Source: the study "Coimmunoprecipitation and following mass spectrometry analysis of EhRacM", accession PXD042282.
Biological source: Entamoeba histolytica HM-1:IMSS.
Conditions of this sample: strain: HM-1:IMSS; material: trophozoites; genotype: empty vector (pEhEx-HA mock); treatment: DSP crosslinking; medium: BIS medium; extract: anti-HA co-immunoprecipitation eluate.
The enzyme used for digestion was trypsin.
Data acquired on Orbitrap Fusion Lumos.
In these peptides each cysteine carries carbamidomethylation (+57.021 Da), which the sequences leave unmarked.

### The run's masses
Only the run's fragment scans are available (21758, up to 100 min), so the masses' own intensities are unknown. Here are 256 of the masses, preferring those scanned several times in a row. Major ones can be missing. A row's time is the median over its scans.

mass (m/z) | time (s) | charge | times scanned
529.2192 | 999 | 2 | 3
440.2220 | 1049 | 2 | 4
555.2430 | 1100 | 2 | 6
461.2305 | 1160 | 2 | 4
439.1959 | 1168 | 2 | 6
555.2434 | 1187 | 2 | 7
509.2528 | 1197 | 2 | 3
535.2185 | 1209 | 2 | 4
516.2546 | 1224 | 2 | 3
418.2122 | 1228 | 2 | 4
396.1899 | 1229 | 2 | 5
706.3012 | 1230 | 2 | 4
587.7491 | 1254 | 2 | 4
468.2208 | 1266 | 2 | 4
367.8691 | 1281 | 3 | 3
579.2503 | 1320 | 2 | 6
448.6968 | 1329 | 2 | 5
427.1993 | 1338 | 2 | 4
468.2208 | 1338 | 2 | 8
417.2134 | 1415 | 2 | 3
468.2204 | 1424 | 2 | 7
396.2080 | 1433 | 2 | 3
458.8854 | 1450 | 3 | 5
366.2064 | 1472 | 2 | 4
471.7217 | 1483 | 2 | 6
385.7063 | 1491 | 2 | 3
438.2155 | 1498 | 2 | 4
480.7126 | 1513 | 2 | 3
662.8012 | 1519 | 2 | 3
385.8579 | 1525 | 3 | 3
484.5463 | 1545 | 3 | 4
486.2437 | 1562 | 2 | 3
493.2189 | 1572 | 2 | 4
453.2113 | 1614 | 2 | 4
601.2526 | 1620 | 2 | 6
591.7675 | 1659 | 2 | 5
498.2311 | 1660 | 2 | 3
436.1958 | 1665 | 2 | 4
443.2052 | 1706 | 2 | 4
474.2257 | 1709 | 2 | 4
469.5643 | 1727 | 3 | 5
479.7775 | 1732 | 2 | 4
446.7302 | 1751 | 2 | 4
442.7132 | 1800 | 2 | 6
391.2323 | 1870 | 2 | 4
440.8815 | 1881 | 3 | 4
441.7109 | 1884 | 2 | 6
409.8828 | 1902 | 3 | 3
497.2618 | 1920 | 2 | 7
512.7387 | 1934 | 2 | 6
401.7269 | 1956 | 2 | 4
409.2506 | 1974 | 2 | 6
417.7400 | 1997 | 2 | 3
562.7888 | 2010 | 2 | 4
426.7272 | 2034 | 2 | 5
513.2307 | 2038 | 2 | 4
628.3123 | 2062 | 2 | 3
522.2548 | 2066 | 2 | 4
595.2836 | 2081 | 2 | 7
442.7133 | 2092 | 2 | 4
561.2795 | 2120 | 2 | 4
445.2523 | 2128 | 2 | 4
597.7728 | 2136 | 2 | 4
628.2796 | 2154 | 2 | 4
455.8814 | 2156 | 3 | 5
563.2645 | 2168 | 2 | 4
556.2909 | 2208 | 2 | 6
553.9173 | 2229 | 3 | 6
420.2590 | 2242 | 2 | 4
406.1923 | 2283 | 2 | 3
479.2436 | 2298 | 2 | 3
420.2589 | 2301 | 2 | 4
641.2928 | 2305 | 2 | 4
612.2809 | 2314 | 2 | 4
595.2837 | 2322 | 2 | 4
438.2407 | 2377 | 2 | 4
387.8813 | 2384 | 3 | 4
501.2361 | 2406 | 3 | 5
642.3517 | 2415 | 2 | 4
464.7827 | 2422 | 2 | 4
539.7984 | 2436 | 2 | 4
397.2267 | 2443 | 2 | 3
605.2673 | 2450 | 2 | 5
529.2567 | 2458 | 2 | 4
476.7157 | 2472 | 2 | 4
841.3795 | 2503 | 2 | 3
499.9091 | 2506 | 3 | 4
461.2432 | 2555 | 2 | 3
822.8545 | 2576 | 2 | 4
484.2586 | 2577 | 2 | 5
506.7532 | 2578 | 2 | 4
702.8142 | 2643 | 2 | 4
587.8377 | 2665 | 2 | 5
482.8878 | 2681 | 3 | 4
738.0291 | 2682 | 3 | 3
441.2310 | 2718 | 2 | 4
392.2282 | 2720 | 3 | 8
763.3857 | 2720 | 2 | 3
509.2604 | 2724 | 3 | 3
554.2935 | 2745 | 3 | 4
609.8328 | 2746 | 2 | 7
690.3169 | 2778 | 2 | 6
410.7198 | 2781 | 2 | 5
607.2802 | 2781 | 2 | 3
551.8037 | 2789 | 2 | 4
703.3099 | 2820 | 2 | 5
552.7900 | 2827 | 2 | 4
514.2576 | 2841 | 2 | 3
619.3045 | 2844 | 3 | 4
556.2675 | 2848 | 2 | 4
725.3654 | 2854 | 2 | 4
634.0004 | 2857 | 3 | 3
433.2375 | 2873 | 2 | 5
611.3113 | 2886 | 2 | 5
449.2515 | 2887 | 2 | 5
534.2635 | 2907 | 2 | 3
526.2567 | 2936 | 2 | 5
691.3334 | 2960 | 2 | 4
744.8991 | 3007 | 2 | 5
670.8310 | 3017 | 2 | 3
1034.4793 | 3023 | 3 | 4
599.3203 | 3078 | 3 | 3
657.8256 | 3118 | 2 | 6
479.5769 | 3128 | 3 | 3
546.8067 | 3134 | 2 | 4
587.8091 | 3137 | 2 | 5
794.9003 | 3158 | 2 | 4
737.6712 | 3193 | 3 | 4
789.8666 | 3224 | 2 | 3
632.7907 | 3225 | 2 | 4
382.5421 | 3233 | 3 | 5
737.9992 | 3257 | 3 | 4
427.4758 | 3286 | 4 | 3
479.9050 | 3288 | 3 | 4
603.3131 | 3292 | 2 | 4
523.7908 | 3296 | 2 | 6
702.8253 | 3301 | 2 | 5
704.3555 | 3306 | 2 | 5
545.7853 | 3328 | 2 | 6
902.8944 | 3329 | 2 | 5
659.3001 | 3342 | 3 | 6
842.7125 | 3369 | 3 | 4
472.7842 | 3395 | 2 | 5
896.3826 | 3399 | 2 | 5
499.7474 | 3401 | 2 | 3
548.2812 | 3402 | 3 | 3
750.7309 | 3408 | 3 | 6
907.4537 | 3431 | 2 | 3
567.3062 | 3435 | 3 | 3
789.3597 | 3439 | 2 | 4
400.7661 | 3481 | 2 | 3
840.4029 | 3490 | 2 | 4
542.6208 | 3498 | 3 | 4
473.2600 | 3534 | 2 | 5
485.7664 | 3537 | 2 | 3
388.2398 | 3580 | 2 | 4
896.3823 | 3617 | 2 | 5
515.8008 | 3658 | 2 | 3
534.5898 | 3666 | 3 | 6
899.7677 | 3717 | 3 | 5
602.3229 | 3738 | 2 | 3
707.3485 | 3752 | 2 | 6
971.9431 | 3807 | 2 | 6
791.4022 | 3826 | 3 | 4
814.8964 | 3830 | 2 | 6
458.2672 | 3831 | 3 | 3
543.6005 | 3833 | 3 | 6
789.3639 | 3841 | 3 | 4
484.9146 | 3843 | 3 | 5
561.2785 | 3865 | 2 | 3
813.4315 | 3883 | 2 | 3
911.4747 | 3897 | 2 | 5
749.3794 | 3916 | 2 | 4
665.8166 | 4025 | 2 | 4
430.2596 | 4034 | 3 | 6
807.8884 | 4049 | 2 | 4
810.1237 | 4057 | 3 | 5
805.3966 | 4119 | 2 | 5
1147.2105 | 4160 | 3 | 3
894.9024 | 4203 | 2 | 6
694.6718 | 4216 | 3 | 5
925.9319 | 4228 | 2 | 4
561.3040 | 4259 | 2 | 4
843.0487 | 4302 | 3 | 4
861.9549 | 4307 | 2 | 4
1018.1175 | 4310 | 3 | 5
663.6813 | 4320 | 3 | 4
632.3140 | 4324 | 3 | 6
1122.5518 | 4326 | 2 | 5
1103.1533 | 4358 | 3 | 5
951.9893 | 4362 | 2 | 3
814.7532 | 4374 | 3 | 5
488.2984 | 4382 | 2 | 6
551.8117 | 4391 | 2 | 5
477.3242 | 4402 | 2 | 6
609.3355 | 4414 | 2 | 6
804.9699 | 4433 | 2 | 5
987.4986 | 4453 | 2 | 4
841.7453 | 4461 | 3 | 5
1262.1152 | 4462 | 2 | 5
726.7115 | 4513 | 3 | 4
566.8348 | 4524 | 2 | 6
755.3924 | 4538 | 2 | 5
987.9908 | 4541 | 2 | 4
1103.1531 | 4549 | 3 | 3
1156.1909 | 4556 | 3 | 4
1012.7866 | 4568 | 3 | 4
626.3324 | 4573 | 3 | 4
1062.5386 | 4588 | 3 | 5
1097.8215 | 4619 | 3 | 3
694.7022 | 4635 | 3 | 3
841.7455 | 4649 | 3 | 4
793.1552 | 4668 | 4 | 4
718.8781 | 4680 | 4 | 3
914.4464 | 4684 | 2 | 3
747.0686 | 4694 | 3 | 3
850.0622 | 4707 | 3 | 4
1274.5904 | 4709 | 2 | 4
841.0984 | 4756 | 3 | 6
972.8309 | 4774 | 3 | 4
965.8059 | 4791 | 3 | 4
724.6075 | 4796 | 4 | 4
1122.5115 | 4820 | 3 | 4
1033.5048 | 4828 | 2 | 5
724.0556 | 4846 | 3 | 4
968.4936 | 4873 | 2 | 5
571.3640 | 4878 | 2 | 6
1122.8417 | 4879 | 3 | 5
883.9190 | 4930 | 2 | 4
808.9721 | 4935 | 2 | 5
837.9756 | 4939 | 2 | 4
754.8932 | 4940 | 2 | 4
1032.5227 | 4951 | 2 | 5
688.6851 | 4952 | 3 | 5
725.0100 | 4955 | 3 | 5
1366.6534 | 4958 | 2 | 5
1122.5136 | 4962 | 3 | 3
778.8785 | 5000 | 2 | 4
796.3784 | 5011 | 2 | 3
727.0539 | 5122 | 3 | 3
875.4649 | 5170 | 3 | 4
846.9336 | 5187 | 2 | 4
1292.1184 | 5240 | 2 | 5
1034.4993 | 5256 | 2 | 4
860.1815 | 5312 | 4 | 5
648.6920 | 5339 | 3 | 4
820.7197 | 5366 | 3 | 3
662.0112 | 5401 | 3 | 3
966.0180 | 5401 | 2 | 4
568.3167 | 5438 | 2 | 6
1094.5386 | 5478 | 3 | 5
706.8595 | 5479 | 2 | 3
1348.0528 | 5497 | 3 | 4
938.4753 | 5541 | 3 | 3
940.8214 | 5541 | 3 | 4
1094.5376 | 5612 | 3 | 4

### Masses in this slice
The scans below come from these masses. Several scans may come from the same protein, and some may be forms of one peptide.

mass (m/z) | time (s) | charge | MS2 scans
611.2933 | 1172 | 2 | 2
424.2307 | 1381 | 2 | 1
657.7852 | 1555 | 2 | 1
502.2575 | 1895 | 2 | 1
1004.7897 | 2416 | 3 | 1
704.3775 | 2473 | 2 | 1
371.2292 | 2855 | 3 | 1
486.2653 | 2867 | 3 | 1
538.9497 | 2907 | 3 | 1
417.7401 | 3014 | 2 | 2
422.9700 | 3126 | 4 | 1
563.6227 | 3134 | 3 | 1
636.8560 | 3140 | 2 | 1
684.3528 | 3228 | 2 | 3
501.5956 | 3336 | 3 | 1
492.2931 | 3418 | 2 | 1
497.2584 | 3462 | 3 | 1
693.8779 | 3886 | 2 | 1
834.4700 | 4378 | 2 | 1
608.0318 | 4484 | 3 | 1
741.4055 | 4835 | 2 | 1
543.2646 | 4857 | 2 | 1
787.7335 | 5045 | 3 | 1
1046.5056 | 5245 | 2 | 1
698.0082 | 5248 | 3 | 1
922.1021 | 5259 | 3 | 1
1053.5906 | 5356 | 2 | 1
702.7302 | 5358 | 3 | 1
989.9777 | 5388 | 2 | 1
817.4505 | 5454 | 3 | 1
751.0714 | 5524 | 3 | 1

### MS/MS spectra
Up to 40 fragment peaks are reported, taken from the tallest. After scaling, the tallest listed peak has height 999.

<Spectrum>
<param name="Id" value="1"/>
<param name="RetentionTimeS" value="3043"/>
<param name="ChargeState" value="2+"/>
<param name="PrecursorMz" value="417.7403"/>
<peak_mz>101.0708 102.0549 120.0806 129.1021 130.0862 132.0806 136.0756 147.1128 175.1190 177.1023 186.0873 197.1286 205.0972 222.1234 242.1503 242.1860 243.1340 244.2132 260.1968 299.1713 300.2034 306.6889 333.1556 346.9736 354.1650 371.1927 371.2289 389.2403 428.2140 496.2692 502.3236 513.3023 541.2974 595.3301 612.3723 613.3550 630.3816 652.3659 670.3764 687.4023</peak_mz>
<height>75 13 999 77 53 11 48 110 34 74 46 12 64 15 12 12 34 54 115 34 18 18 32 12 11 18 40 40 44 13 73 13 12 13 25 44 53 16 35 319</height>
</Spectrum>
Proposed peptide: FGQLELK (99%)
Fragment ions: y1 at 147.11 | y2 at 260.20 | y3 at 389.24 | y4 at 502.32 | y5 at 630.38 | y6 at 687.40 | b2 at 205.10 | b3 at 333.16 | y1-H2O at 129.10 | y1-NH3 at 130.09 | y2-H2O at 242.19 | y3-H2O at 371.23 | y5-H2O at 612.37 | y5-NH3 at 613.36 | y5-H2O++ at 306.69 | y6-NH3 at 670.38 | a2 at 177.10 | int. GQ at 186.09 | int. QL at 242.15 | int. LE at 243.13 | int. GQL at 299.17 | int. QLE at 371.19 | int. GQLE at 428.21 | immonium Q at 101.07 | immonium E at 102.05 | immonium F at 120.08

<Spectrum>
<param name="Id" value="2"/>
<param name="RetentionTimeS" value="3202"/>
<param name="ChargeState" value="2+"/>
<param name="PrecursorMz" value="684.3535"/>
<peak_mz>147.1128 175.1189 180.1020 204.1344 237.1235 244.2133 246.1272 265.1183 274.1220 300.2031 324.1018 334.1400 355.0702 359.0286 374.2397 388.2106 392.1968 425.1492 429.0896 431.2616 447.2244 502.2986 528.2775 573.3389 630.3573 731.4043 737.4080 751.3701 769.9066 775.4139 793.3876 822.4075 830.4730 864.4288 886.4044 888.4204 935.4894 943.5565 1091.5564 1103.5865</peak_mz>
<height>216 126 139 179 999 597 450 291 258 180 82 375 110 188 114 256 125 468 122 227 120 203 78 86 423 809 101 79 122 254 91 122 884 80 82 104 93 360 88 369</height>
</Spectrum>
Proposed peptide: TYCIVTGAAGGIGK (99%)
Fragment ions: y1 at 147.11 | y2 at 204.13 | y4 at 374.24 | y5 at 431.26 | y6 at 502.30 | y7 at 573.34 | y8 at 630.36 | y9 at 731.40 | y10 at 830.47 | y11 at 943.56 | y12 at 1103.59 | b2 at 265.12 | b3 at 425.15 | a2 at 237.12 | int. CI-CO at 246.13 | int. CI at 274.12 | int. YC at 324.10

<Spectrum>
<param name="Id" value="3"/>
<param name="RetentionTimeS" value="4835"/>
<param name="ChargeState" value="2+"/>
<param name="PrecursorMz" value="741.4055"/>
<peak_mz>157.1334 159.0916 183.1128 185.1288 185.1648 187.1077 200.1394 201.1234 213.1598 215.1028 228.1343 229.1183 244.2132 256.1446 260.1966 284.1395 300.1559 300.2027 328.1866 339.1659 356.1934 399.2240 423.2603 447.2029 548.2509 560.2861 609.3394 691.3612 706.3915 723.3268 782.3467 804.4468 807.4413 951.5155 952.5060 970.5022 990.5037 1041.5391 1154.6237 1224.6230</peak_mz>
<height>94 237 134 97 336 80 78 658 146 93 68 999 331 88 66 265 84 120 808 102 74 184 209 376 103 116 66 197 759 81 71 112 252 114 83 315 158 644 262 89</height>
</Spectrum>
Proposed peptide: IDVIAYTPWYIK (99%)
Fragment ions: y2 at 260.20 | y3 at 423.26 | y4 at 609.34 | y5 at 706.39 | y6 at 807.44 | y7 at 970.50 | y8 at 1041.54 | y9 at 1154.62 | b2 at 229.12 | b3 at 328.19 | a2 at 201.12 | int. IA-CO at 157.13 | int. IA at 185.13 | int. VI-CO at 185.16 | int. DV-CO at 187.11 | int. VI at 213.16 | int. DV at 215.10 | int. PW-CO at 256.14 | int. PW at 284.14 | int. DVIA at 399.22 | int. PWY at 447.20 | int. YTPW at 548.25 | int. PWYI at 560.29 | immonium W at 159.09

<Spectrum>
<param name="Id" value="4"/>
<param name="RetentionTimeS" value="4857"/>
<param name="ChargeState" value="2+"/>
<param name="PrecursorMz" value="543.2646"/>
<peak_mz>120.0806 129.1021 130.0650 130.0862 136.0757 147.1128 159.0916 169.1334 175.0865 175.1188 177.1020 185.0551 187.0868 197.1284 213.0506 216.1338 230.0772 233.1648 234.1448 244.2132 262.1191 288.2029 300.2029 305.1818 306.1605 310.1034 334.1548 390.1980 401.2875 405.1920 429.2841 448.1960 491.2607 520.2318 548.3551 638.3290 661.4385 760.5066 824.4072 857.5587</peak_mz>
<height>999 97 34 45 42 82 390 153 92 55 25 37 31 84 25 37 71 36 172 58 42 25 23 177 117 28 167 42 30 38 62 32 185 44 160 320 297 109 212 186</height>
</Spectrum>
Proposed peptide: GGFWFWASK (99%)
Fragment ions: y1 at 147.11 | y2 at 234.14 | y3 at 305.18 | y4 at 491.26 | y5 at 638.33 | y6 at 824.41 | b3 at 262.12 | b4 at 448.20 | y1-H2O at 129.10 | y1-NH3 at 130.09 | y2-H2O at 216.13 | int. FW-CO at 306.16 | int. FW at 334.15 | int. FWA at 405.19 | int. WFW at 520.23 | immonium F at 120.08 | immonium W at 159.09

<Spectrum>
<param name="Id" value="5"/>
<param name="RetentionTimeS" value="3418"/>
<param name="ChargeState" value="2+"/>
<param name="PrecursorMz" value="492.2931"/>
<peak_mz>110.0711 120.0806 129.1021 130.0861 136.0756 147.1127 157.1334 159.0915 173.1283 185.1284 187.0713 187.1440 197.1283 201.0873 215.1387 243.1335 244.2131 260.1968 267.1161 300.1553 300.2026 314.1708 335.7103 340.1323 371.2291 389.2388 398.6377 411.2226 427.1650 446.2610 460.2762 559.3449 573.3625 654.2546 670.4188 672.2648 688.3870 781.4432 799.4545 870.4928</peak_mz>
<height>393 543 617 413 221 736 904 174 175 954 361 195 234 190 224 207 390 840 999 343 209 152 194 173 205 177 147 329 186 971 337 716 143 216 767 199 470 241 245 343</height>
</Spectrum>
Proposed peptide: LAEPLAELK (99%)
Fragment ions: y1 at 147.11 | y2 at 260.20 | y3 at 389.24 | y4 at 460.28 | y5 at 573.36 | y6 at 670.42 | y6++ at 335.71 | y7 at 799.45 | y8 at 870.49 | b2 at 185.13 | b3 at 314.17 | b4 at 411.22 | y1-H2O at 129.10 | y1-NH3 at 130.09 | y3-H2O at 371.23 | y7-H2O at 781.44 | a2 at 157.13 | int. AE at 201.09 | int. EL-CO at 215.14 | int. EL at 243.13

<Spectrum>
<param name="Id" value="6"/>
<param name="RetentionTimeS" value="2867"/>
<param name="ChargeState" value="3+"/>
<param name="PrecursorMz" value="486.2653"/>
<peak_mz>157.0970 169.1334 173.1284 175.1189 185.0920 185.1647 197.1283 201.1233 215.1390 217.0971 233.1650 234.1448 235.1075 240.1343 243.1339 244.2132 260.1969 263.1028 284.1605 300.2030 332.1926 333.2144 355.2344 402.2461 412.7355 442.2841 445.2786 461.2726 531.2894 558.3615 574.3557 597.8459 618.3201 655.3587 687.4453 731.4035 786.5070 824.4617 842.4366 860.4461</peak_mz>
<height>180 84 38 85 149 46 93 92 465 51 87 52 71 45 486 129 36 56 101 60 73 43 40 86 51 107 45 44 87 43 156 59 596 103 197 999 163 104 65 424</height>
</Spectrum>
Proposed peptide: FDIEKHELIGGAK (90%)
Fragment ions: y4 at 332.19 | y5 at 445.28 | y6 at 558.36 | y8 at 824.46 | y8++ at 412.74 | y11++ at 597.85 | y12++ at 655.36 | b2 at 263.10 | y2-NH3 at 201.12 | a2 at 235.11
Probably mixed in: SPVILQVSK, 2+, precursor 485.80. Ions: b2 at 185.09 | y2 at 234.14 | b3 at 284.16 | y3 at 333.21 | y4 at 461.27 | y5 at 574.36 | y6 at 687.45 | y7 at 786.51

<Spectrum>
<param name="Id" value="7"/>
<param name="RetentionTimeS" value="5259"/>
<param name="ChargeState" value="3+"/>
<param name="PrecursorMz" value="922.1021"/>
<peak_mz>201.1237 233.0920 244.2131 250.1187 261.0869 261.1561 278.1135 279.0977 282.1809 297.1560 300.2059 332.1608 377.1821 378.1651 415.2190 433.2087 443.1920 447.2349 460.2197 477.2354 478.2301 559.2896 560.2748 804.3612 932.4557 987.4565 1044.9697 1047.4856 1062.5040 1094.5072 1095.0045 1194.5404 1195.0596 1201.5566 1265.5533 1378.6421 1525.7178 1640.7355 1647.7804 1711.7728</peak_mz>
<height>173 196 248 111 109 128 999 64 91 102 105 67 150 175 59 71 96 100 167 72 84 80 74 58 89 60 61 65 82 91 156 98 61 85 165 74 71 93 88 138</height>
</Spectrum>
Proposed peptide: YNVTVVDYVADFIAM(+15.99)DKNNEWNK (99%)
Fragment ions: y2 at 261.16 | y3 at 447.23 | y6 at 804.36 | y7 at 932.46 | y8 at 1047.49 | y10 at 1265.55 | y11 at 1378.64 | y12 at 1525.72 | y13 at 1640.74 | y14 at 1711.77 | y16++ at 987.46 | y17++ at 1044.97 | y18++ at 1094.51 | b2 at 278.11 | b3 at 377.18 | b4 at 478.23 | b19++ at 1095.00 | y10-CH4SO at 1201.56 | y14-CH4SO at 1647.78 | y18-CH4SO++ at 1062.50 | b2-NH3 at 261.09 | b4-H2O at 460.22 | b5-H2O at 559.29 | b5-NH3 at 560.27 | a2 at 250.12 | int. VT at 201.12 | int. DY at 279.10 | int. VDY at 378.17 | int. TVVD at 415.22 | int. VADF at 433.21 | int. VVDY at 477.24

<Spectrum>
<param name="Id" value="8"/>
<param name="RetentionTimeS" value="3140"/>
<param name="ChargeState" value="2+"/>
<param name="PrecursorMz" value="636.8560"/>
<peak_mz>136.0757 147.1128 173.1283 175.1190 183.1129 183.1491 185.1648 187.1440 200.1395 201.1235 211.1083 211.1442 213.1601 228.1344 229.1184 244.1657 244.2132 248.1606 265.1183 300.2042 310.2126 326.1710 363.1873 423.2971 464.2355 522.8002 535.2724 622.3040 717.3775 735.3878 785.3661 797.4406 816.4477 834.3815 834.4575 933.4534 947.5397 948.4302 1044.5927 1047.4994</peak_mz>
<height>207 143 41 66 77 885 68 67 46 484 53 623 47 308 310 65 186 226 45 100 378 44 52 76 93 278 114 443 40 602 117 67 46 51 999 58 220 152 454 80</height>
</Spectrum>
Proposed peptide: VEPIVISATDTK (99%)
Fragment ions: y1 at 147.11 | y2 at 248.16 | y3 at 363.19 | y4 at 464.24 | y5 at 535.27 | y6 at 622.30 | y7 at 735.39 | y8 at 834.46 | y9 at 947.54 | y10 at 1044.59 | y10++ at 522.80 | b2 at 229.12 | b3 at 326.17 | y7-H2O at 717.38 | y8-H2O at 816.45 | b2-H2O at 211.11 | a2 at 201.12 | int. PI-CO at 183.15 | int. IV-CO at 185.16 | int. PI at 211.14 | int. IV at 213.16 | int. PIV at 310.21 | int. PIVI at 423.30

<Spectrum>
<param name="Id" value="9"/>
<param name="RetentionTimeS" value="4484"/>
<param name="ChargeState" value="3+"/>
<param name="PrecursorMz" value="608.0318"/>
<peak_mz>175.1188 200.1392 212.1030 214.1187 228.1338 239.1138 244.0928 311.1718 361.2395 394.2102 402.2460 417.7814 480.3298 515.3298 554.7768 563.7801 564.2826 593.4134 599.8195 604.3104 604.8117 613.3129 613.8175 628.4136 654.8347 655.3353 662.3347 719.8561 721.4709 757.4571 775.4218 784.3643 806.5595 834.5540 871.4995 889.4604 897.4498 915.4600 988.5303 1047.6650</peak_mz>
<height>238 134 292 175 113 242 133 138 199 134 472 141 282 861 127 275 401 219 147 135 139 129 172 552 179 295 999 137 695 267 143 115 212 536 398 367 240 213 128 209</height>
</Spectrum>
Proposed peptide: RPLILQLVNLPSTETK (90%)
Fragment ions: y6 at 662.33 | y7 at 775.42 | y8 at 889.46 | y9 at 988.53 | b4 at 480.33 | b5 at 593.41 | b6 at 721.47 | b6++ at 361.24 | b7 at 834.55 | b7++ at 417.78 | b9 at 1047.67 | b3-H2O++ at 175.12 | b9-H2O++ at 515.33 | a7 at 806.56 | int. NL-CO at 200.14 | int. VN at 214.12 | int. NL at 228.13

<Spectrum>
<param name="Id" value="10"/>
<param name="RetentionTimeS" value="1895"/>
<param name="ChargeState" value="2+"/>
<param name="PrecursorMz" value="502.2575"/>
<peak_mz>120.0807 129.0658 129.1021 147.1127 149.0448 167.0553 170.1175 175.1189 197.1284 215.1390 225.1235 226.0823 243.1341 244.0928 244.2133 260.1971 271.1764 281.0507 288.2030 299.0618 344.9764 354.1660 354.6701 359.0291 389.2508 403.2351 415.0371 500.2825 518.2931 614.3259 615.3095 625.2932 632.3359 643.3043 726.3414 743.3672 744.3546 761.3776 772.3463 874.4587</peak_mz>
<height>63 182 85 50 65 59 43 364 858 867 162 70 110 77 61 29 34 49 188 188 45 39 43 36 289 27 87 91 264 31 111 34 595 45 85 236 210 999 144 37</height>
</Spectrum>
Proposed peptide: EIENETIR (99%)
Fragment ions: y1 at 175.12 | y2 at 288.20 | y3 at 389.25 | y4 at 518.29 | y5 at 632.34 | y6 at 761.38 | y7 at 874.46 | b2 at 243.13 | y2-NH3 at 271.18 | y4-H2O at 500.28 | y5-H2O at 614.33 | y5-NH3 at 615.31 | y6-H2O at 743.37 | y6-NH3 at 744.35 | b2-H2O at 225.12 | b3-H2O at 354.17 | a2 at 215.14 | int. EN-H2O at 226.08 | int. EN at 244.09

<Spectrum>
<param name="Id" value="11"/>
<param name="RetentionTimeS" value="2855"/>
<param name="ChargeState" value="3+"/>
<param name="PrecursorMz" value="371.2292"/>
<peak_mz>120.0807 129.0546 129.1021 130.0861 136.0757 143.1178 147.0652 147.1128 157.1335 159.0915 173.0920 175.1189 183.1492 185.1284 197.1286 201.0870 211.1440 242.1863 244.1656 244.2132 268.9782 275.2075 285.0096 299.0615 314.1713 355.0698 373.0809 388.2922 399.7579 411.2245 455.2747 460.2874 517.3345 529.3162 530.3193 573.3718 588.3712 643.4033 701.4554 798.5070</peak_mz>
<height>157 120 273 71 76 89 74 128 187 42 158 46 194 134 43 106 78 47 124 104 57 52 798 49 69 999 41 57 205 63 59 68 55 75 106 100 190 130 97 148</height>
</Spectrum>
Relative to scan 5, the neutral mass is about 128.09 Da heavier. Recurring here: scan 5's b2, b3, b4 and y1. Shifted by that mass: that scan's y2 to 388.29 (y3 here), y3 to 517.33 (y4 here), y4 to 588.37 (y5 here), y5 to 701.46 (y6 here), y6 to 798.51 (y7 here).
Proposed peptide: LAEPLAELKK (99%)
Fragment ions: y1 at 147.11 | y2 at 275.21 | y3 at 388.29 | y4 at 517.33 | y5 at 588.37 | y6 at 701.46 | y7 at 798.51 | y7++ at 399.76 | b2 at 185.13 | b3 at 314.17 | b4 at 411.22 | y1-H2O at 129.10 | y1-NH3 at 130.09 | y8-H2O++ at 455.27 | a2 at 157.13

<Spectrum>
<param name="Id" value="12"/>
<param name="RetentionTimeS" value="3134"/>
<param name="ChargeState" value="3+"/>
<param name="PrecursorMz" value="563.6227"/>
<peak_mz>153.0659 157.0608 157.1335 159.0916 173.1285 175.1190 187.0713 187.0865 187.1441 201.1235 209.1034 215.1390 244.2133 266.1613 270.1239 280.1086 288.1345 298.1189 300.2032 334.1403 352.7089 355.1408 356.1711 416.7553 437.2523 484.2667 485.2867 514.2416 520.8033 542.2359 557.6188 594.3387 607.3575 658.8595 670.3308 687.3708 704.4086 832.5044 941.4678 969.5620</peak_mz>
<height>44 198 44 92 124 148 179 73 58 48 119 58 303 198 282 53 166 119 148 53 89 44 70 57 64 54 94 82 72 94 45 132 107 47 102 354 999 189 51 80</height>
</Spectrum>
Proposed peptide: EWGEFAHKPGIVYR (99%)
Fragment ions: y1 at 175.12 | y3 at 437.25 | y5 at 607.36 | y6 at 704.41 | y6++ at 352.71 | y7 at 832.50 | y7++ at 416.76 | y8 at 969.56 | y8++ at 485.29 | y9++ at 520.80 | y10++ at 594.34 | y11++ at 658.86 | y12++ at 687.37 | b2-H2O at 298.12 | b3-H2O at 355.14 | a2 at 288.13 | precursor-H2O+++ at 557.62 | int. GE at 187.07 | int. AH at 209.10 | int. HK at 266.16 | int. GEF at 334.14 | int. FAH at 356.17 | int. FAHK at 484.27 | immonium W at 159.09

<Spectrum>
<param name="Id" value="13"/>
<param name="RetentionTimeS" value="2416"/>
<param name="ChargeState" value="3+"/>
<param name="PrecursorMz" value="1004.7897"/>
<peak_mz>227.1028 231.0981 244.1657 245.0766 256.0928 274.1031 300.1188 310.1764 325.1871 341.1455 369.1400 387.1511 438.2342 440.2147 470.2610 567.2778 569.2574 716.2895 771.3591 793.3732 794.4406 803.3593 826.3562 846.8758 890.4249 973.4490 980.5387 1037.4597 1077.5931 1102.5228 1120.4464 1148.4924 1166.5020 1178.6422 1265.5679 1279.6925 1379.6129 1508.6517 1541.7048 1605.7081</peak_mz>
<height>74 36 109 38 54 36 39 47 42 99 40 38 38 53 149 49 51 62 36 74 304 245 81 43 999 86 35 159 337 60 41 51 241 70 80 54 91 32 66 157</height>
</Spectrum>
Proposed peptide: ASDENEDEDNETQKQTTPSVPVQPEPK (90%)
Fragment ions: y2 at 244.17 | y4 at 470.26 | y7 at 794.44 | y9 at 980.54 | y10 at 1077.59 | y11 at 1178.64 | y12 at 1279.69 | b3 at 274.10 | b3-H2O at 256.09 | int. PVQ at 325.19
Probably mixed in: ETSSPENVEM(+15.99)PPEEQYK, 2+, precursor 1005.43. Ions: b2 at 231.10 | y2 at 310.18 | y3 at 438.23 | y4 at 567.28 | y6 at 793.37 | y7 at 890.42 | y8 at 1037.46 | b10 at 1120.45 | y9 at 1166.50 | y10 at 1265.57 | y11 at 1379.61 | y12 at 1508.65 | y13 at 1605.71

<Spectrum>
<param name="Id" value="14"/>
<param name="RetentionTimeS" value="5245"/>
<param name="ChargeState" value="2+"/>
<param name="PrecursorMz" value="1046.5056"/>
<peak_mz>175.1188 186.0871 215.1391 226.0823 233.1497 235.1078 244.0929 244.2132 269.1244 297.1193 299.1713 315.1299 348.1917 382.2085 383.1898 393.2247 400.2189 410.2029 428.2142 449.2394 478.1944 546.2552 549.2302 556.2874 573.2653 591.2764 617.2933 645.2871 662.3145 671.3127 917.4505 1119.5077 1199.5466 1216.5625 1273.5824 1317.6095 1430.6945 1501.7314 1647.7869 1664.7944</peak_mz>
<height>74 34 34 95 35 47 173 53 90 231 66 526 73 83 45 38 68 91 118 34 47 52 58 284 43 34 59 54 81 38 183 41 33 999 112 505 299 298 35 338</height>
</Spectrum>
Proposed peptide: ENAIYALTPSDFVDYAFR (99%)
Fragment ions: y1 at 175.12 | y3 at 393.22 | y4 at 556.29 | y5 at 671.31 | y7 at 917.45 | y9 at 1119.51 | y10 at 1216.56 | y11 at 1317.61 | y12 at 1430.69 | y13 at 1501.73 | y14 at 1664.79 | b2 at 244.09 | b3 at 315.13 | b4 at 428.21 | b5 at 591.28 | b6 at 662.31 | y10-NH3 at 1199.55 | b2-H2O at 226.08 | b3-H2O at 297.12 | b4-H2O at 410.20 | b5-H2O at 573.27 | b6-NH3 at 645.29 | a4 at 400.22 | int. NA at 186.09 | int. LT at 215.14 | int. YA at 235.11 | int. NAI at 299.17 | int. AIY at 348.19 | int. YALT at 449.24 | int. PSDFV at 546.26

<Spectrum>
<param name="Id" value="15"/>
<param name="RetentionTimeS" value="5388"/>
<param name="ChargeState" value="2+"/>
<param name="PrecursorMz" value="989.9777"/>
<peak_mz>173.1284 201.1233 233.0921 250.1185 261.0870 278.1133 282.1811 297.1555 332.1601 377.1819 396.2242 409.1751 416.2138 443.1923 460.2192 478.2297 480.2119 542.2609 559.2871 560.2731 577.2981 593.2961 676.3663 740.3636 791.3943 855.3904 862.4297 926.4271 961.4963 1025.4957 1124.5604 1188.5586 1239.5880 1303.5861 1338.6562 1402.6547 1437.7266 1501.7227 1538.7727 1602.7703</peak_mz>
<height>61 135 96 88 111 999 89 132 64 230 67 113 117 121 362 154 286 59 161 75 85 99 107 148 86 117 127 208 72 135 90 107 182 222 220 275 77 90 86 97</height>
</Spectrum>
Against scan 7, this peptide measures about 785.34 Da lighter. The peaks in common include that scan's b2, b3 and b4. Moved by the same mass: scan 7's y10 to 480.21 (y4 here), y11 to 593.30 (y5 here), y12 to 740.36 (y6 here), y13 to 855.39 (y7 here), y14 to 926.43 (y8 here).
Proposed peptide: YNVTVVDYVADFIAM(+15.99)DK (99%)
Fragment ions: y3 at 409.18 | y4 at 480.21 | y5 at 593.30 | y6 at 740.36 | y7 at 855.39 | y8 at 926.43 | y9 at 1025.50 | y10 at 1188.56 | y11 at 1303.59 | y12 at 1402.65 | y13 at 1501.72 | y14 at 1602.77 | b2 at 278.11 | b3 at 377.18 | b4 at 478.23 | b5 at 577.30 | b6 at 676.37 | b7 at 791.39 | b10 at 1124.56 | b11 at 1239.59 | y4-CH4SO at 416.21 | y8-CH4SO at 862.43 | y9-CH4SO at 961.50 | y12-CH4SO at 1338.66 | y13-CH4SO at 1437.73 | y14-CH4SO at 1538.77 | b2-NH3 at 261.09 | b4-H2O at 460.22 | b5-H2O at 559.29 | b5-NH3 at 560.27 | a2 at 250.12 | int. VT-CO at 173.13 | int. VT at 201.12

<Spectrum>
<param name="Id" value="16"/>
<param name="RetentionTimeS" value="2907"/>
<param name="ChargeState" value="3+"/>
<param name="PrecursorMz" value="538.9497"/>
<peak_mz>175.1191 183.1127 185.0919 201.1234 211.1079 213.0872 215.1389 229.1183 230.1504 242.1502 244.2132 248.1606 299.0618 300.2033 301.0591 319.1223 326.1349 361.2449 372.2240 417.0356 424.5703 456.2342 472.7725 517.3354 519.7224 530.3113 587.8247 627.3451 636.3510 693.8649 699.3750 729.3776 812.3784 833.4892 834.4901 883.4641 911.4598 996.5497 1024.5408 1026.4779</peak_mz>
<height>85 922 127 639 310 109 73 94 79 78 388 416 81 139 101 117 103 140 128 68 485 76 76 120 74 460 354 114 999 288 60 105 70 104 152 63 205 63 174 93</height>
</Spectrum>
Proposed peptide: EVDPDGDRTIGVLTK (99%)
Fragment ions: y2 at 248.16 | y3 at 361.24 | y5 at 517.34 | y10++ at 530.31 | y11++ at 587.82 | y12++ at 636.35 | y12+++ at 424.57 | y13++ at 693.86 | b2 at 229.12 | y2-H2O at 230.15 | y12-H2O++ at 627.35 | b2-H2O at 211.11 | b3-H2O at 326.13 | a2 at 201.12 | int. DP-CO at 185.09 | int. DP at 213.09 | int. TI at 215.14

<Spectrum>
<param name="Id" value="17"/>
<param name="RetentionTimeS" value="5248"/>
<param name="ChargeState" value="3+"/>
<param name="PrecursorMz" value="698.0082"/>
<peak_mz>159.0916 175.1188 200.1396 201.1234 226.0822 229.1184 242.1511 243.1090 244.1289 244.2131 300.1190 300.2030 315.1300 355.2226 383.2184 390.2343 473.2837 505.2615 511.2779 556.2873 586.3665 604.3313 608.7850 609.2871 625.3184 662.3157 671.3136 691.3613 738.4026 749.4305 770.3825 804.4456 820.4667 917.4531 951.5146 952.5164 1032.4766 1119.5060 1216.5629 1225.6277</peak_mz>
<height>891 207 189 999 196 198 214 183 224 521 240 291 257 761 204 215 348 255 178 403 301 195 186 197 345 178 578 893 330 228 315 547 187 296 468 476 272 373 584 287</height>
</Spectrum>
Same neutral mass as scan 14, in a different charge state and at about the same time. Shared peaks include that scan's b3, b6, y1, y4, y5, y7, y9 and y10.
Proposed peptide: ENAIYALTPSDFVDYAFR (99%)
Fragment ions: y1 at 175.12 | y4 at 556.29 | y5 at 671.31 | y6 at 770.38 | y7 at 917.45 | y8 at 1032.48 | y9 at 1119.51 | y10 at 1216.56 | y10++ at 608.79 | b3 at 315.13 | b6 at 662.32 | b2-H2O at 226.08 | int. PSD at 300.12 | y10++ iso1 at 609.29

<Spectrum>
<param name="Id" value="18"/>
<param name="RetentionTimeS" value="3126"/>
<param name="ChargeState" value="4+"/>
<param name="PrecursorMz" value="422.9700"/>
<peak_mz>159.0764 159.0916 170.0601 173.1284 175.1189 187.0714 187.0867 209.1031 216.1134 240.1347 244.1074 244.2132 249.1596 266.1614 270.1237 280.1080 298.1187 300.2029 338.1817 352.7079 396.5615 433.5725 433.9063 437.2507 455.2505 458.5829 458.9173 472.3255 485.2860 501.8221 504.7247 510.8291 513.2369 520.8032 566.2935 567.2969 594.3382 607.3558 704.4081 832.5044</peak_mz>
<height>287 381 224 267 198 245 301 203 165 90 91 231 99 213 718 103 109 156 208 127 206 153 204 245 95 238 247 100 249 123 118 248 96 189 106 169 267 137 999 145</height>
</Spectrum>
Same neutral mass as scan 12, in a different charge state and at about the same time. Shared peaks include that scan's y3, y5, y6, y6++, y7, y8++, y9++ and y10++.
Proposed peptide: EWGEFAHKPGIVYR (99%)
Fragment ions: y1 at 175.12 | y2 at 338.18 | y3 at 437.25 | y5 at 607.36 | y6 at 704.41 | y6++ at 352.71 | y7 at 832.50 | y8++ at 485.29 | y9++ at 520.80 | y10++ at 594.34 | y10+++ at 396.56 | y12+++ at 458.58 | b2-H2O at 298.12 | int. GE-CO at 159.08 | int. GE at 187.07 | int. AH at 209.10 | int. WG-CO at 216.11 | int. WG at 244.11 | int. HK at 266.16 | immonium W at 159.09 | y12+++ iso1 at 458.92

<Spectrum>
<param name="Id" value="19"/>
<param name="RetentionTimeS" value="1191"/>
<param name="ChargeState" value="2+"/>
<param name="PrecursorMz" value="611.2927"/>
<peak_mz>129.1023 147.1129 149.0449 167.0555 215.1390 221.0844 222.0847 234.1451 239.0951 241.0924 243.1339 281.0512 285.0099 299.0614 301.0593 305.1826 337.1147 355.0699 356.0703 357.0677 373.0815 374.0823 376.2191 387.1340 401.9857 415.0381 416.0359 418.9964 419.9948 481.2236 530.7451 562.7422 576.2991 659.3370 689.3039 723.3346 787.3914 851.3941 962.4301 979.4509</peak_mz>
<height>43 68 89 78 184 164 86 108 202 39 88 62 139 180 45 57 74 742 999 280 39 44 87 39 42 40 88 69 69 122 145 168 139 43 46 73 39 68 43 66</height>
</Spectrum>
Proposed peptide: LEQQM(+15.99)AEAASK (99%)
Fragment ions: y1 at 147.11 | y2 at 234.15 | y3 at 305.18 | y4 at 376.22 | y6 at 576.30 | y7 at 723.33 | y8 at 851.39 | y9 at 979.45 | b2 at 243.13 | y1-H2O at 129.10 | y7-CH4SO at 659.34 | y8-CH4SO at 787.39 | y9-NH3 at 962.43 | y9-H2O++ at 481.22 | a2 at 215.14

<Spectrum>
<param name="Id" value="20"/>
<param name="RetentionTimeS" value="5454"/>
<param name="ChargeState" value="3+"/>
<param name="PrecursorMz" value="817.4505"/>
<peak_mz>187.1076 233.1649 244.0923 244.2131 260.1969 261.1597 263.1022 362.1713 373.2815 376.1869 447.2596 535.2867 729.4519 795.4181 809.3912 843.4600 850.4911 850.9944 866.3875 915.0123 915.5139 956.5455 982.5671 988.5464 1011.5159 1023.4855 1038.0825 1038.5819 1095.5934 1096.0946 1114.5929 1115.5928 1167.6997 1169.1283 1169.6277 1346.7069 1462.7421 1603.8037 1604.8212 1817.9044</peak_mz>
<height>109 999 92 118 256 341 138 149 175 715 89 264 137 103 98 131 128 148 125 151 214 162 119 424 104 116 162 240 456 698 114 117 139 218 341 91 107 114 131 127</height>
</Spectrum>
Proposed peptide: IFDVFENVYRPIIDQLDLIK (99%)
Fragment ions: y2 at 260.20 | y3 at 373.28 | y6 at 729.45 | y10 at 1167.70 | y14++ at 850.49 | y15++ at 915.01 | y16++ at 988.55 | y17++ at 1038.08 | y18++ at 1095.59 | y19++ at 1169.13 | b2 at 261.16 | b3 at 376.19 | b13-NH3++ at 795.42 | a2 at 233.16 | int. EN at 244.09 | int. FD at 263.10 | int. FDV at 362.17 | y14++ iso1 at 850.99 | y15++ iso1 at 915.51 | y17++ iso1 at 1038.58 | y18++ iso1 at 1096.09 | y19++ iso1 at 1169.63
Probably mixed in: KEDLFPLLIQFLQSEDPQYK, 3+, precursor 817.77. Ions: y4 at 535.29 | b7 at 843.46 | y7 at 866.39 | b8 at 956.55

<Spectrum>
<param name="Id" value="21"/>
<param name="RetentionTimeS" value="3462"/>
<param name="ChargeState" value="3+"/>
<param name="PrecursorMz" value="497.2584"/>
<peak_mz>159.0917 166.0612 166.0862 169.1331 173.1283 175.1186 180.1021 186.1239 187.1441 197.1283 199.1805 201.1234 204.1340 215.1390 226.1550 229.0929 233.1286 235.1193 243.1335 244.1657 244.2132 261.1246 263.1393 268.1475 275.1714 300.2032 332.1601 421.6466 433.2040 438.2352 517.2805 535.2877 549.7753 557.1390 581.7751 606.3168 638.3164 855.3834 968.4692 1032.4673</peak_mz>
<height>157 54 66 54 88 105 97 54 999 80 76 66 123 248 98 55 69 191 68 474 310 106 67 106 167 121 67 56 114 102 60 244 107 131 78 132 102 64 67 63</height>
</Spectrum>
Proposed peptide: TLLM(+15.99)M(+15.99)THICIPK (90%)
Fragment ions: y2 at 244.17 | y4 at 517.28 | y9++ at 581.78 | y10++ at 638.32 | b2 at 215.14 | y2-H2O at 226.16 | y9-CH4SO++ at 549.78 | y10-CH4SO++ at 606.32 | b2-H2O at 197.13 | a2 at 187.14

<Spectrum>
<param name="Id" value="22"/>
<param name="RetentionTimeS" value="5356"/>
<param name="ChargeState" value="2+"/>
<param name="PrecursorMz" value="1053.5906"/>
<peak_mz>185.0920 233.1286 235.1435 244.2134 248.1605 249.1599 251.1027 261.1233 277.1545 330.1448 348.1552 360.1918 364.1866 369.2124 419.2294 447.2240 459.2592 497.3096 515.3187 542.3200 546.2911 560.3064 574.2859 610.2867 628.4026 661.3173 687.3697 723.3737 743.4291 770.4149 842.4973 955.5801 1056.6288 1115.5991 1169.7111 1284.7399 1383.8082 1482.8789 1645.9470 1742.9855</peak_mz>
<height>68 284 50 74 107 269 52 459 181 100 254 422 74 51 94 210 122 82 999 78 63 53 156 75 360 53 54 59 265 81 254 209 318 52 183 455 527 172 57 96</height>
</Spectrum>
Proposed peptide: IYSPYVVDLTLVDLPGLTK (99%)
Fragment ions: y2 at 248.16 | y5 at 515.32 | y6 at 628.40 | y7 at 743.43 | y8 at 842.50 | y9 at 955.58 | y10 at 1056.63 | y11 at 1169.71 | y12 at 1284.74 | y13 at 1383.81 | y14 at 1482.88 | y15 at 1645.95 | y16 at 1742.99 | b2 at 277.15 | b3 at 364.19 | b6 at 723.37 | y5-H2O at 497.31 | a2 at 249.16 | int. SP at 185.09 | int. PY-CO at 233.13 | int. YS at 251.10 | int. PY at 261.12 | int. YSP-H2O at 330.14 | int. YSP at 348.16 | int. PYV at 360.19 | int. PGLT at 369.21 | int. SPYV at 447.22 | int. PYVV at 459.26 | int. PYVVD at 574.29 | int. PYVVDL at 687.37

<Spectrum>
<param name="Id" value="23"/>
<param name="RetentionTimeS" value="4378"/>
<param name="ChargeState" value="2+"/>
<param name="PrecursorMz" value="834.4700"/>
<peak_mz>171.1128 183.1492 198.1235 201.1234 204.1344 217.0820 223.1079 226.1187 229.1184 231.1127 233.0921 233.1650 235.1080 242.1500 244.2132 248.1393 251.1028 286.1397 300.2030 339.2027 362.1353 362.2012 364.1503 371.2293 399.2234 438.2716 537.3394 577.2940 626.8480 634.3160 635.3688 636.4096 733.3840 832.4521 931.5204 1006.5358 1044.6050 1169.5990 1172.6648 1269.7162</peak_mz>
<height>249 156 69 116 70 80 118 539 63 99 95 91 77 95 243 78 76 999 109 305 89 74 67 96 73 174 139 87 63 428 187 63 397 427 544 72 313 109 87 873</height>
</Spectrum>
Proposed peptide: GIDLPQIVVVGSQSAGK (99%)
Fragment ions: y2 at 204.13 | y4 at 362.20 | y6 at 577.29 | y7 at 634.32 | y8 at 733.38 | y9 at 832.45 | y10 at 931.52 | y11 at 1044.61 | y12 at 1172.66 | y13 at 1269.72 | b2 at 171.11 | b3 at 286.14 | b4 at 399.22 | y13-NH3++ at 626.85 | a4 at 371.23 | int. PQ-CO at 198.12 | int. ID-CO at 201.12 | int. PQ at 226.12 | int. ID at 229.12 | int. QI at 242.15 | int. LPQ at 339.20 | int. PQIV at 438.27 | int. PQIVV at 537.34 | int. PQIVVV at 636.41

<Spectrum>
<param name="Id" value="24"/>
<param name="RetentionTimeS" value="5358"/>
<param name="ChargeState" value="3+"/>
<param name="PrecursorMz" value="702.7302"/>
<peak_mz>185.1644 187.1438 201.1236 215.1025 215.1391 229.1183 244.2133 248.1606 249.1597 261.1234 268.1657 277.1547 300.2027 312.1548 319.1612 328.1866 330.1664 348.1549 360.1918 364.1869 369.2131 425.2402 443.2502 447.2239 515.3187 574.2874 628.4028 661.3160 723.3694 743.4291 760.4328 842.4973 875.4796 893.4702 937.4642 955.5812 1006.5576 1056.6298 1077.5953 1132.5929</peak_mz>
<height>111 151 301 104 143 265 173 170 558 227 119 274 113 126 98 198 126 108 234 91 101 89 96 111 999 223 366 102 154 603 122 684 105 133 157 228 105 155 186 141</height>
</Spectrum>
Same neutral mass as scan 22, in a different charge state and at about the same time. Shared peaks include that scan's b6, y2, y5, y6, y7, y8, y9 and y10.
Proposed peptide: IYSPYVVDLTLVDLPGLTK (99%)
Fragment ions: y2 at 248.16 | y5 at 515.32 | y6 at 628.40 | y7 at 743.43 | y8 at 842.50 | y9 at 955.58 | y10 at 1056.63 | b2 at 277.15 | b3 at 364.19 | b6 at 723.37 | b8 at 937.46 | y4-NH3++ at 201.12 | a2 at 249.16 | int. LT-CO at 187.14 | int. VD at 215.10 | int. LT at 215.14 | int. DL at 229.12 | int. PY at 261.12 | int. LPG at 268.17 | int. DLT-H2O at 312.15 | int. VDL at 328.19 | int. DLT at 330.17 | int. YSP at 348.15 | int. PYV at 360.19 | int. PGLT at 369.21 | int. VDLP at 425.24 | int. DLTL at 443.25 | int. SPYV at 447.22 | int. PYVVD at 574.29

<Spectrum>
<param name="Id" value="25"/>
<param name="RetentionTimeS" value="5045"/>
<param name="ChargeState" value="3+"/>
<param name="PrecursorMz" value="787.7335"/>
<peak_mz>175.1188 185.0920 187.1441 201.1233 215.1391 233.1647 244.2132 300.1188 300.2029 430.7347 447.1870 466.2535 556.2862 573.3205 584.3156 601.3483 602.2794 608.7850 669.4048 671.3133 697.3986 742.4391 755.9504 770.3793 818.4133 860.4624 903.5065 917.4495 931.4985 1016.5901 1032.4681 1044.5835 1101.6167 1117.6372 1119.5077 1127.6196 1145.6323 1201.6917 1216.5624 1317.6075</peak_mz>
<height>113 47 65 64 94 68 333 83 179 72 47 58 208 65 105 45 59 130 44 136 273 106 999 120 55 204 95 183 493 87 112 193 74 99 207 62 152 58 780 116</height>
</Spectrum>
Compared with scan 17, the neutral mass is about 269.18 Da heavier. The peaks in common include scan 17's y4, y5, y6, y7, y8, y9, y10 and y10++. Moved by the same mass: scan 17's b3 to 584.32 (b5 here), b6 to 931.50 (b8 here).
Proposed peptide: IRENAIYALTPSDFVDYAFR (99%)
Fragment ions: y1 at 175.12 | y4 at 556.29 | y5 at 671.31 | y6 at 770.38 | y7 at 917.45 | y8 at 1032.47 | y9 at 1119.51 | y10 at 1216.56 | y10++ at 608.79 | y11 at 1317.61 | b5 at 584.32 | b6 at 697.40 | b7 at 860.46 | b7++ at 430.73 | b8 at 931.50 | b8++ at 466.25 | b9 at 1044.58 | b10 at 1145.63 | b10++ at 573.32 | b10-H2O at 1127.62 | a6 at 669.40 | a8 at 903.51 | a9 at 1016.59 | a10 at 1117.64 | int. PS at 185.09 | int. LT-CO at 187.14 | int. LT at 215.14 | int. PSD at 300.12 | int. PSDF at 447.19

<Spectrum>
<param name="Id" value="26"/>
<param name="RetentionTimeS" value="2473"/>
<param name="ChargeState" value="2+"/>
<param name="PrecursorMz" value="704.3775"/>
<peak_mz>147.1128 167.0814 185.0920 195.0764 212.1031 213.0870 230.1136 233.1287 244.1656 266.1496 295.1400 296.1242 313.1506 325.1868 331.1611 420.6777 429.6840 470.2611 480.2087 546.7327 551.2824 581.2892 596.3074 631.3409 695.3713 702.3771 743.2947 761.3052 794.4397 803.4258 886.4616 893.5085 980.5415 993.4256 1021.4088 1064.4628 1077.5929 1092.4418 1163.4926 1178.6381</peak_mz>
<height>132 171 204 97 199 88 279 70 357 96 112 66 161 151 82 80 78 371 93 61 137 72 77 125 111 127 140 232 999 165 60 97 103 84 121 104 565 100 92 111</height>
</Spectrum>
Compared with scan 13, this peptide measures about 1604.61 Da lighter. Recurring here: that scan's y2, y4, y7, y9, y10 and y11.
Proposed peptide: QTTPSVPVQPEPK (99%)
Fragment ions: y1 at 147.11 | y2 at 244.17 | y4 at 470.26 | y7 at 794.44 | y8 at 893.51 | y9 at 980.54 | y10 at 1077.59 | y11 at 1178.64 | b2 at 230.11 | b3 at 331.16 | y5-NH3 at 581.29 | y12-H2O++ at 631.34 | b2-H2O at 212.10 | b2-NH3 at 213.09 | b3-H2O at 313.15 | b6-H2O at 596.31 | precursor-H2O++ at 695.37 | int. PS-H2O at 167.08 | int. PS at 185.09 | int. PVQ at 325.19 | int. PVQPE at 551.28
Probably mixed in: ADRDESSPYAAM(+15.99)TAAQDVAK, 3+, precursor 704.99. Ions: y7 at 702.38 | b7 at 761.31 | y8 at 803.43 | b11 at 1163.49

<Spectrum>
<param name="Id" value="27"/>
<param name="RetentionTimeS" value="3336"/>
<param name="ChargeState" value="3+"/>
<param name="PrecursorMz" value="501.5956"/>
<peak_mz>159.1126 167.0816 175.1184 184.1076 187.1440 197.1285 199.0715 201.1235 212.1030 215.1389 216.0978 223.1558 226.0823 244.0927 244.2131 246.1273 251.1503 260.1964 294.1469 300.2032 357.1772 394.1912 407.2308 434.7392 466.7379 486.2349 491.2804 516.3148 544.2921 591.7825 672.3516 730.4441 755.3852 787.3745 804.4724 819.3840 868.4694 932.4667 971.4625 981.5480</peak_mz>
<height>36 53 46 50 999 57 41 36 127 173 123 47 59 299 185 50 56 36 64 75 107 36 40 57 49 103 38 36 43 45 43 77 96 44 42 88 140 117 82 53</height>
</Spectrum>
Proposed peptide: TLNEILM(+15.99)QHIM(+15.99)K (99%)
Fragment ions: y2 at 294.15 | y3 at 407.23 | y4 at 544.29 | y5 at 672.35 | y6 at 819.38 | y7 at 932.47 | y7++ at 466.74 | b2 at 215.14 | y6-CH4SO at 755.39 | y7-CH4SO at 868.47 | y7-CH4SO++ at 434.74 | y8-CH4SO at 981.55 | b2-H2O at 197.13 | a2 at 187.14 | int. NE-CO at 216.10 | int. HI-CO at 223.16 | int. NE-H2O at 226.08 | int. NE at 244.09 | int. HI at 251.15 | int. LNE at 357.18

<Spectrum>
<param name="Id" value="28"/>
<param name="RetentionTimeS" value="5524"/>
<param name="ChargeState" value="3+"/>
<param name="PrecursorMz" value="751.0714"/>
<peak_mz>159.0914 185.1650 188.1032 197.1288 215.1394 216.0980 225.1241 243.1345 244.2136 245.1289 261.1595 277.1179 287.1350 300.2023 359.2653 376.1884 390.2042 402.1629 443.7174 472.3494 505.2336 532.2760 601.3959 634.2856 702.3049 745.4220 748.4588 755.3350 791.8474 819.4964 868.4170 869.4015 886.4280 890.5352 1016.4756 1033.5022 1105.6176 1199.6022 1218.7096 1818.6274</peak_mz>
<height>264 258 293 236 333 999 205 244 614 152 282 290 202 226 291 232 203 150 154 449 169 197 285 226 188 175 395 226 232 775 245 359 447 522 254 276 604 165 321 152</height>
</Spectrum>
Proposed peptide: NTEGVNSALFLSQAAFEILVK (99%)
Fragment ions: y3 at 359.27 | y4 at 472.35 | y5 at 601.40 | y6 at 748.46 | y7 at 819.50 | y8 at 890.54 | y10 at 1105.62 | y11 at 1218.71 | b2 at 216.10 | b4 at 402.16 | b7 at 702.30 | b9 at 886.43 | b10 at 1033.50 | b8-H2O at 755.34 | b9-H2O at 868.42 | b9-NH3 at 869.40 | b10-NH3 at 1016.48 | a2 at 188.10 | int. EI-CO at 215.14 | int. EI-H2O at 225.12 | int. EI at 243.13 | int. LF at 261.16 | int. FE at 277.12 | int. SQA at 287.14 | int. FEI at 390.20

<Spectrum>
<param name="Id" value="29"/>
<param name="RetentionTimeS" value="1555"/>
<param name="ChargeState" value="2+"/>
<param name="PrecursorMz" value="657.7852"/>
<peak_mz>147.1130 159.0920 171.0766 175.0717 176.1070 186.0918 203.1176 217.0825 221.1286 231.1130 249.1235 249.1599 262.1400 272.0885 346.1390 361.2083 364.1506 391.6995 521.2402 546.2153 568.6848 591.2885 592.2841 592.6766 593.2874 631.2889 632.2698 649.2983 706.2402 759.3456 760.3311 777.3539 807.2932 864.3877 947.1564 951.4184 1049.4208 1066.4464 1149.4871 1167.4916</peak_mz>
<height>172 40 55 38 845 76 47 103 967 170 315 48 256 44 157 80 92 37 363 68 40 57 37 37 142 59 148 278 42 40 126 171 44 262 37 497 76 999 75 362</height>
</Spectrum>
Proposed peptide: FTDSSQQCVDK (99%)
Fragment ions: y1 at 147.11 | y2 at 262.14 | y3 at 361.21 | y4 at 521.24 | y5 at 649.30 | y6 at 777.35 | y7 at 864.39 | y8 at 951.42 | y9 at 1066.45 | y10 at 1167.49 | b2 at 249.12 | b3 at 364.15 | y5-H2O at 631.29 | y5-NH3 at 632.27 | y6-H2O at 759.35 | y6-NH3 at 760.33 | y9-NH3 at 1049.42 | y10-H2O at 1149.49 | b2-H2O at 231.11 | b3-H2O at 346.14 | a2 at 221.13 | int. SS at 175.07 | int. TD at 217.08

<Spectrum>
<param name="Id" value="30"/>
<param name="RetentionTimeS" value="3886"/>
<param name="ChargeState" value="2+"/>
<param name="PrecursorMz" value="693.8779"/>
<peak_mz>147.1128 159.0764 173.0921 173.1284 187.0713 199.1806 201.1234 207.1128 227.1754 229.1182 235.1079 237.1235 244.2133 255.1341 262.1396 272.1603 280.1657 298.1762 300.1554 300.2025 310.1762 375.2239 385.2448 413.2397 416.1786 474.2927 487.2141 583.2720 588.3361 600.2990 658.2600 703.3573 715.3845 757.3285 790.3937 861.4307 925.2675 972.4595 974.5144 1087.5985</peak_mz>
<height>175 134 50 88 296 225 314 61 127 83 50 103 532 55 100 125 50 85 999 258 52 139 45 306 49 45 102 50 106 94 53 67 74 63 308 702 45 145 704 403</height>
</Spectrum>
Proposed peptide: DAIIIASDNVLDK (99%)
Fragment ions: y1 at 147.11 | y2 at 262.14 | y3 at 375.22 | y4 at 474.29 | y5 at 588.34 | y6 at 703.36 | y7 at 790.39 | y8 at 861.43 | y9 at 974.51 | y10 at 1087.60 | b2 at 187.07 | b3 at 300.16 | b4 at 413.24 | a2 at 159.08 | a3 at 272.16 | a4 at 385.24 | int. II-CO at 199.18 | int. LD-CO at 201.12 | int. II at 227.18 | int. LD at 229.12 | int. SDNV at 416.18

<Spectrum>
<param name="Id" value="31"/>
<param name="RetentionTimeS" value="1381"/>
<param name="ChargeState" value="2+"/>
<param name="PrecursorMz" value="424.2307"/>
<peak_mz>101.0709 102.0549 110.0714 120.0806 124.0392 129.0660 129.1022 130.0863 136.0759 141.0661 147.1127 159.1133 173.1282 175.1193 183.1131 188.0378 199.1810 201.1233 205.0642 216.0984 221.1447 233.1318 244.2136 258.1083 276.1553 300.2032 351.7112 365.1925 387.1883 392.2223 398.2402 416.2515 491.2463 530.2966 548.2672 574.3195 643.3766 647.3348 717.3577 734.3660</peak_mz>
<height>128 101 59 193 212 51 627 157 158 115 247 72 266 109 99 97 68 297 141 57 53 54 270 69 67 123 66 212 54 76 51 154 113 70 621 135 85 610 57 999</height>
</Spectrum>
Proposed peptide: ISVGSQEK (99%)
Fragment ions: y1 at 147.11 | y2 at 276.16 | y4 at 491.25 | y5 at 548.27 | y6 at 647.33 | y7 at 734.37 | b2 at 201.12 | y1-H2O at 129.10 | y1-NH3 at 130.09 | y3-NH3 at 387.19 | b2-H2O at 183.11 | a2 at 173.13 | int. SQ at 216.10 | int. QE at 258.11 | immonium Q at 101.07 | immonium E at 102.05

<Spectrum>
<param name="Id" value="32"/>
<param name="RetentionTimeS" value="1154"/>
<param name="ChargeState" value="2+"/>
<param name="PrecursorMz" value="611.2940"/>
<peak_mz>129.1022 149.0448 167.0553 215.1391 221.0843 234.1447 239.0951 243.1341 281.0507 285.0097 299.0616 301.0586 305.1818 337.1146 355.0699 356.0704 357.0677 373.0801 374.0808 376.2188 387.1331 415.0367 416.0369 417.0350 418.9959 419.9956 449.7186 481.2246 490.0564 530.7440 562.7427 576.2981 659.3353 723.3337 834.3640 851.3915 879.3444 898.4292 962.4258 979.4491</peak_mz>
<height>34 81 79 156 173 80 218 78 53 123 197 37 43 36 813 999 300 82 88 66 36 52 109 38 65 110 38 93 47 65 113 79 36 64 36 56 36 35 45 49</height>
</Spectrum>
Same precursor as scan 19. Recurring here: scan 19's b2, y2, y3, y4, y6, y7, y8 and y9.
Proposed peptide: LEQQM(+15.99)AEAASK (99%)
Fragment ions: y2 at 234.14 | y3 at 305.18 | y4 at 376.22 | y6 at 576.30 | y7 at 723.33 | y8 at 851.39 | y9 at 979.45 | b2 at 243.13 | y1-H2O at 129.10 | y7-CH4SO at 659.34 | y8-NH3 at 834.36 | y9-NH3 at 962.43 | y9-H2O++ at 481.22 | a2 at 215.14

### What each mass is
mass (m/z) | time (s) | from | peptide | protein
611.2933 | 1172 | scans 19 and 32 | LEQQM(+15.99)AEAASK | Short chain dehydrogenase family protein (C4M1Y9)
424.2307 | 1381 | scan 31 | ISVGSQEK | Dynamin-1-like protein, putative (C4LX84)
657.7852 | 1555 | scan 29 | FTDSSQQCVDK | Dynamin-1-like protein, putative (C4LX84)
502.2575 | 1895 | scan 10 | EIENETIR | Dynamin-1-like protein, putative (C4LX84)
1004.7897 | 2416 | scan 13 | ASDENEDEDNETQKQTTPSVPVQPEPK | Dynamin-1-like protein, putative (C4LX84)
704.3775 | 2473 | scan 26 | QTTPSVPVQPEPK | Dynamin-1-like protein, putative (C4LX84)
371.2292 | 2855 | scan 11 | LAEPLAELKK | Short chain dehydrogenase family protein (C4M1Y9)
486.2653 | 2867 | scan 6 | FDIEKHELIGGAK | Dynamin-1-like protein, putative (C4LX84)
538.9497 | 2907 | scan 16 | EVDPDGDRTIGVLTK | Dynamin-1-like protein, putative (C4LX84)
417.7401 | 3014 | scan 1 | FGQLELK | Short chain dehydrogenase family protein (C4M1Y9)
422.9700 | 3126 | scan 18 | EWGEFAHKPGIVYR | Dynamin-1-like protein, putative (C4LX84)
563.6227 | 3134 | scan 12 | EWGEFAHKPGIVYR | Dynamin-1-like protein, putative (C4LX84)
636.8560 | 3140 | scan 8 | VEPIVISATDTK | Dynamin-1-like protein, putative (C4LX84)
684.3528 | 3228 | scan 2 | TYCIVTGAAGGIGK | Short chain dehydrogenase family protein (C4M1Y9)
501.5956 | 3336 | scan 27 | TLNEILM(+15.99)QHIM(+15.99)K | Dynamin-1-like protein, putative (C4LX84)
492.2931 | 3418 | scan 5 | LAEPLAELK | Short chain dehydrogenase family protein (C4M1Y9)
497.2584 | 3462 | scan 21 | TLLM(+15.99)M(+15.99)THICIPK | Short chain dehydrogenase family protein (C4M1Y9)
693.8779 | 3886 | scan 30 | DAIIIASDNVLDK | Dynamin-1-like protein, putative (C4LX84)
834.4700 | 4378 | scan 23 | GIDLPQIVVVGSQSAGK | Dynamin-1-like protein, putative (C4LX84)
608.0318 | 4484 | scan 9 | RPLILQLVNLPSTETK | Dynamin-1-like protein, putative (C4LX84)
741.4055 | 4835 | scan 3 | IDVIAYTPWYIK | Short chain dehydrogenase family protein (C4M1Y9)
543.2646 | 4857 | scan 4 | GGFWFWASK | Dynamin-1-like protein, putative (C4LX84)
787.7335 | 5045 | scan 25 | IRENAIYALTPSDFVDYAFR | Short chain dehydrogenase family protein (C4M1Y9)
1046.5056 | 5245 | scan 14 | ENAIYALTPSDFVDYAFR | Short chain dehydrogenase family protein (C4M1Y9)
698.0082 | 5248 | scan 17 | ENAIYALTPSDFVDYAFR | Short chain dehydrogenase family protein (C4M1Y9)
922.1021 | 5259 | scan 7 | YNVTVVDYVADFIAM(+15.99)DKNNEWNK | Short chain dehydrogenase family protein (C4M1Y9)
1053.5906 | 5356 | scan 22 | IYSPYVVDLTLVDLPGLTK | Dynamin-1-like protein, putative (C4LX84)
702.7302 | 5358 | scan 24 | IYSPYVVDLTLVDLPGLTK | Dynamin-1-like protein, putative (C4LX84)
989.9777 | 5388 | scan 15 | YNVTVVDYVADFIAM(+15.99)DK | Short chain dehydrogenase family protein (C4M1Y9)
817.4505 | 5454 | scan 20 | IFDVFENVYRPIIDQLDLIK | Dynamin-1-like protein, putative (C4LX84)
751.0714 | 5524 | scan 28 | NTEGVNSALFLSQAAFEILVK | Dynamin-1-like protein, putative (C4LX84)

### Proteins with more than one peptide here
- Scans 1, 2, 3, 5, 7, 11, 14, 15, 17, 19, 21, 25 and 32: 11 peptides of Short chain dehydrogenase family protein (EHI_165070, C4M1Y9). These scans cover residues 51-64, 83-92, 98-120, 147-153, 165-176, 226-237, 243-262 and 310-320 of its 323 residues.
- Scans 4, 6, 8, 9, 10, 12, 13, 16, 18, 20, 22, 23, 24, 26, 27, 28, 29, 30 and 31: 17 peptides of Dynamin-1-like protein, putative (EHI_013180, C4LX84). These scans cover residues 22-38, 61-90, 98-105, 122-148, 190-204, 278-289, 343-375, 388-408, 414-424, 449-461 and 538-585 of its 682 residues.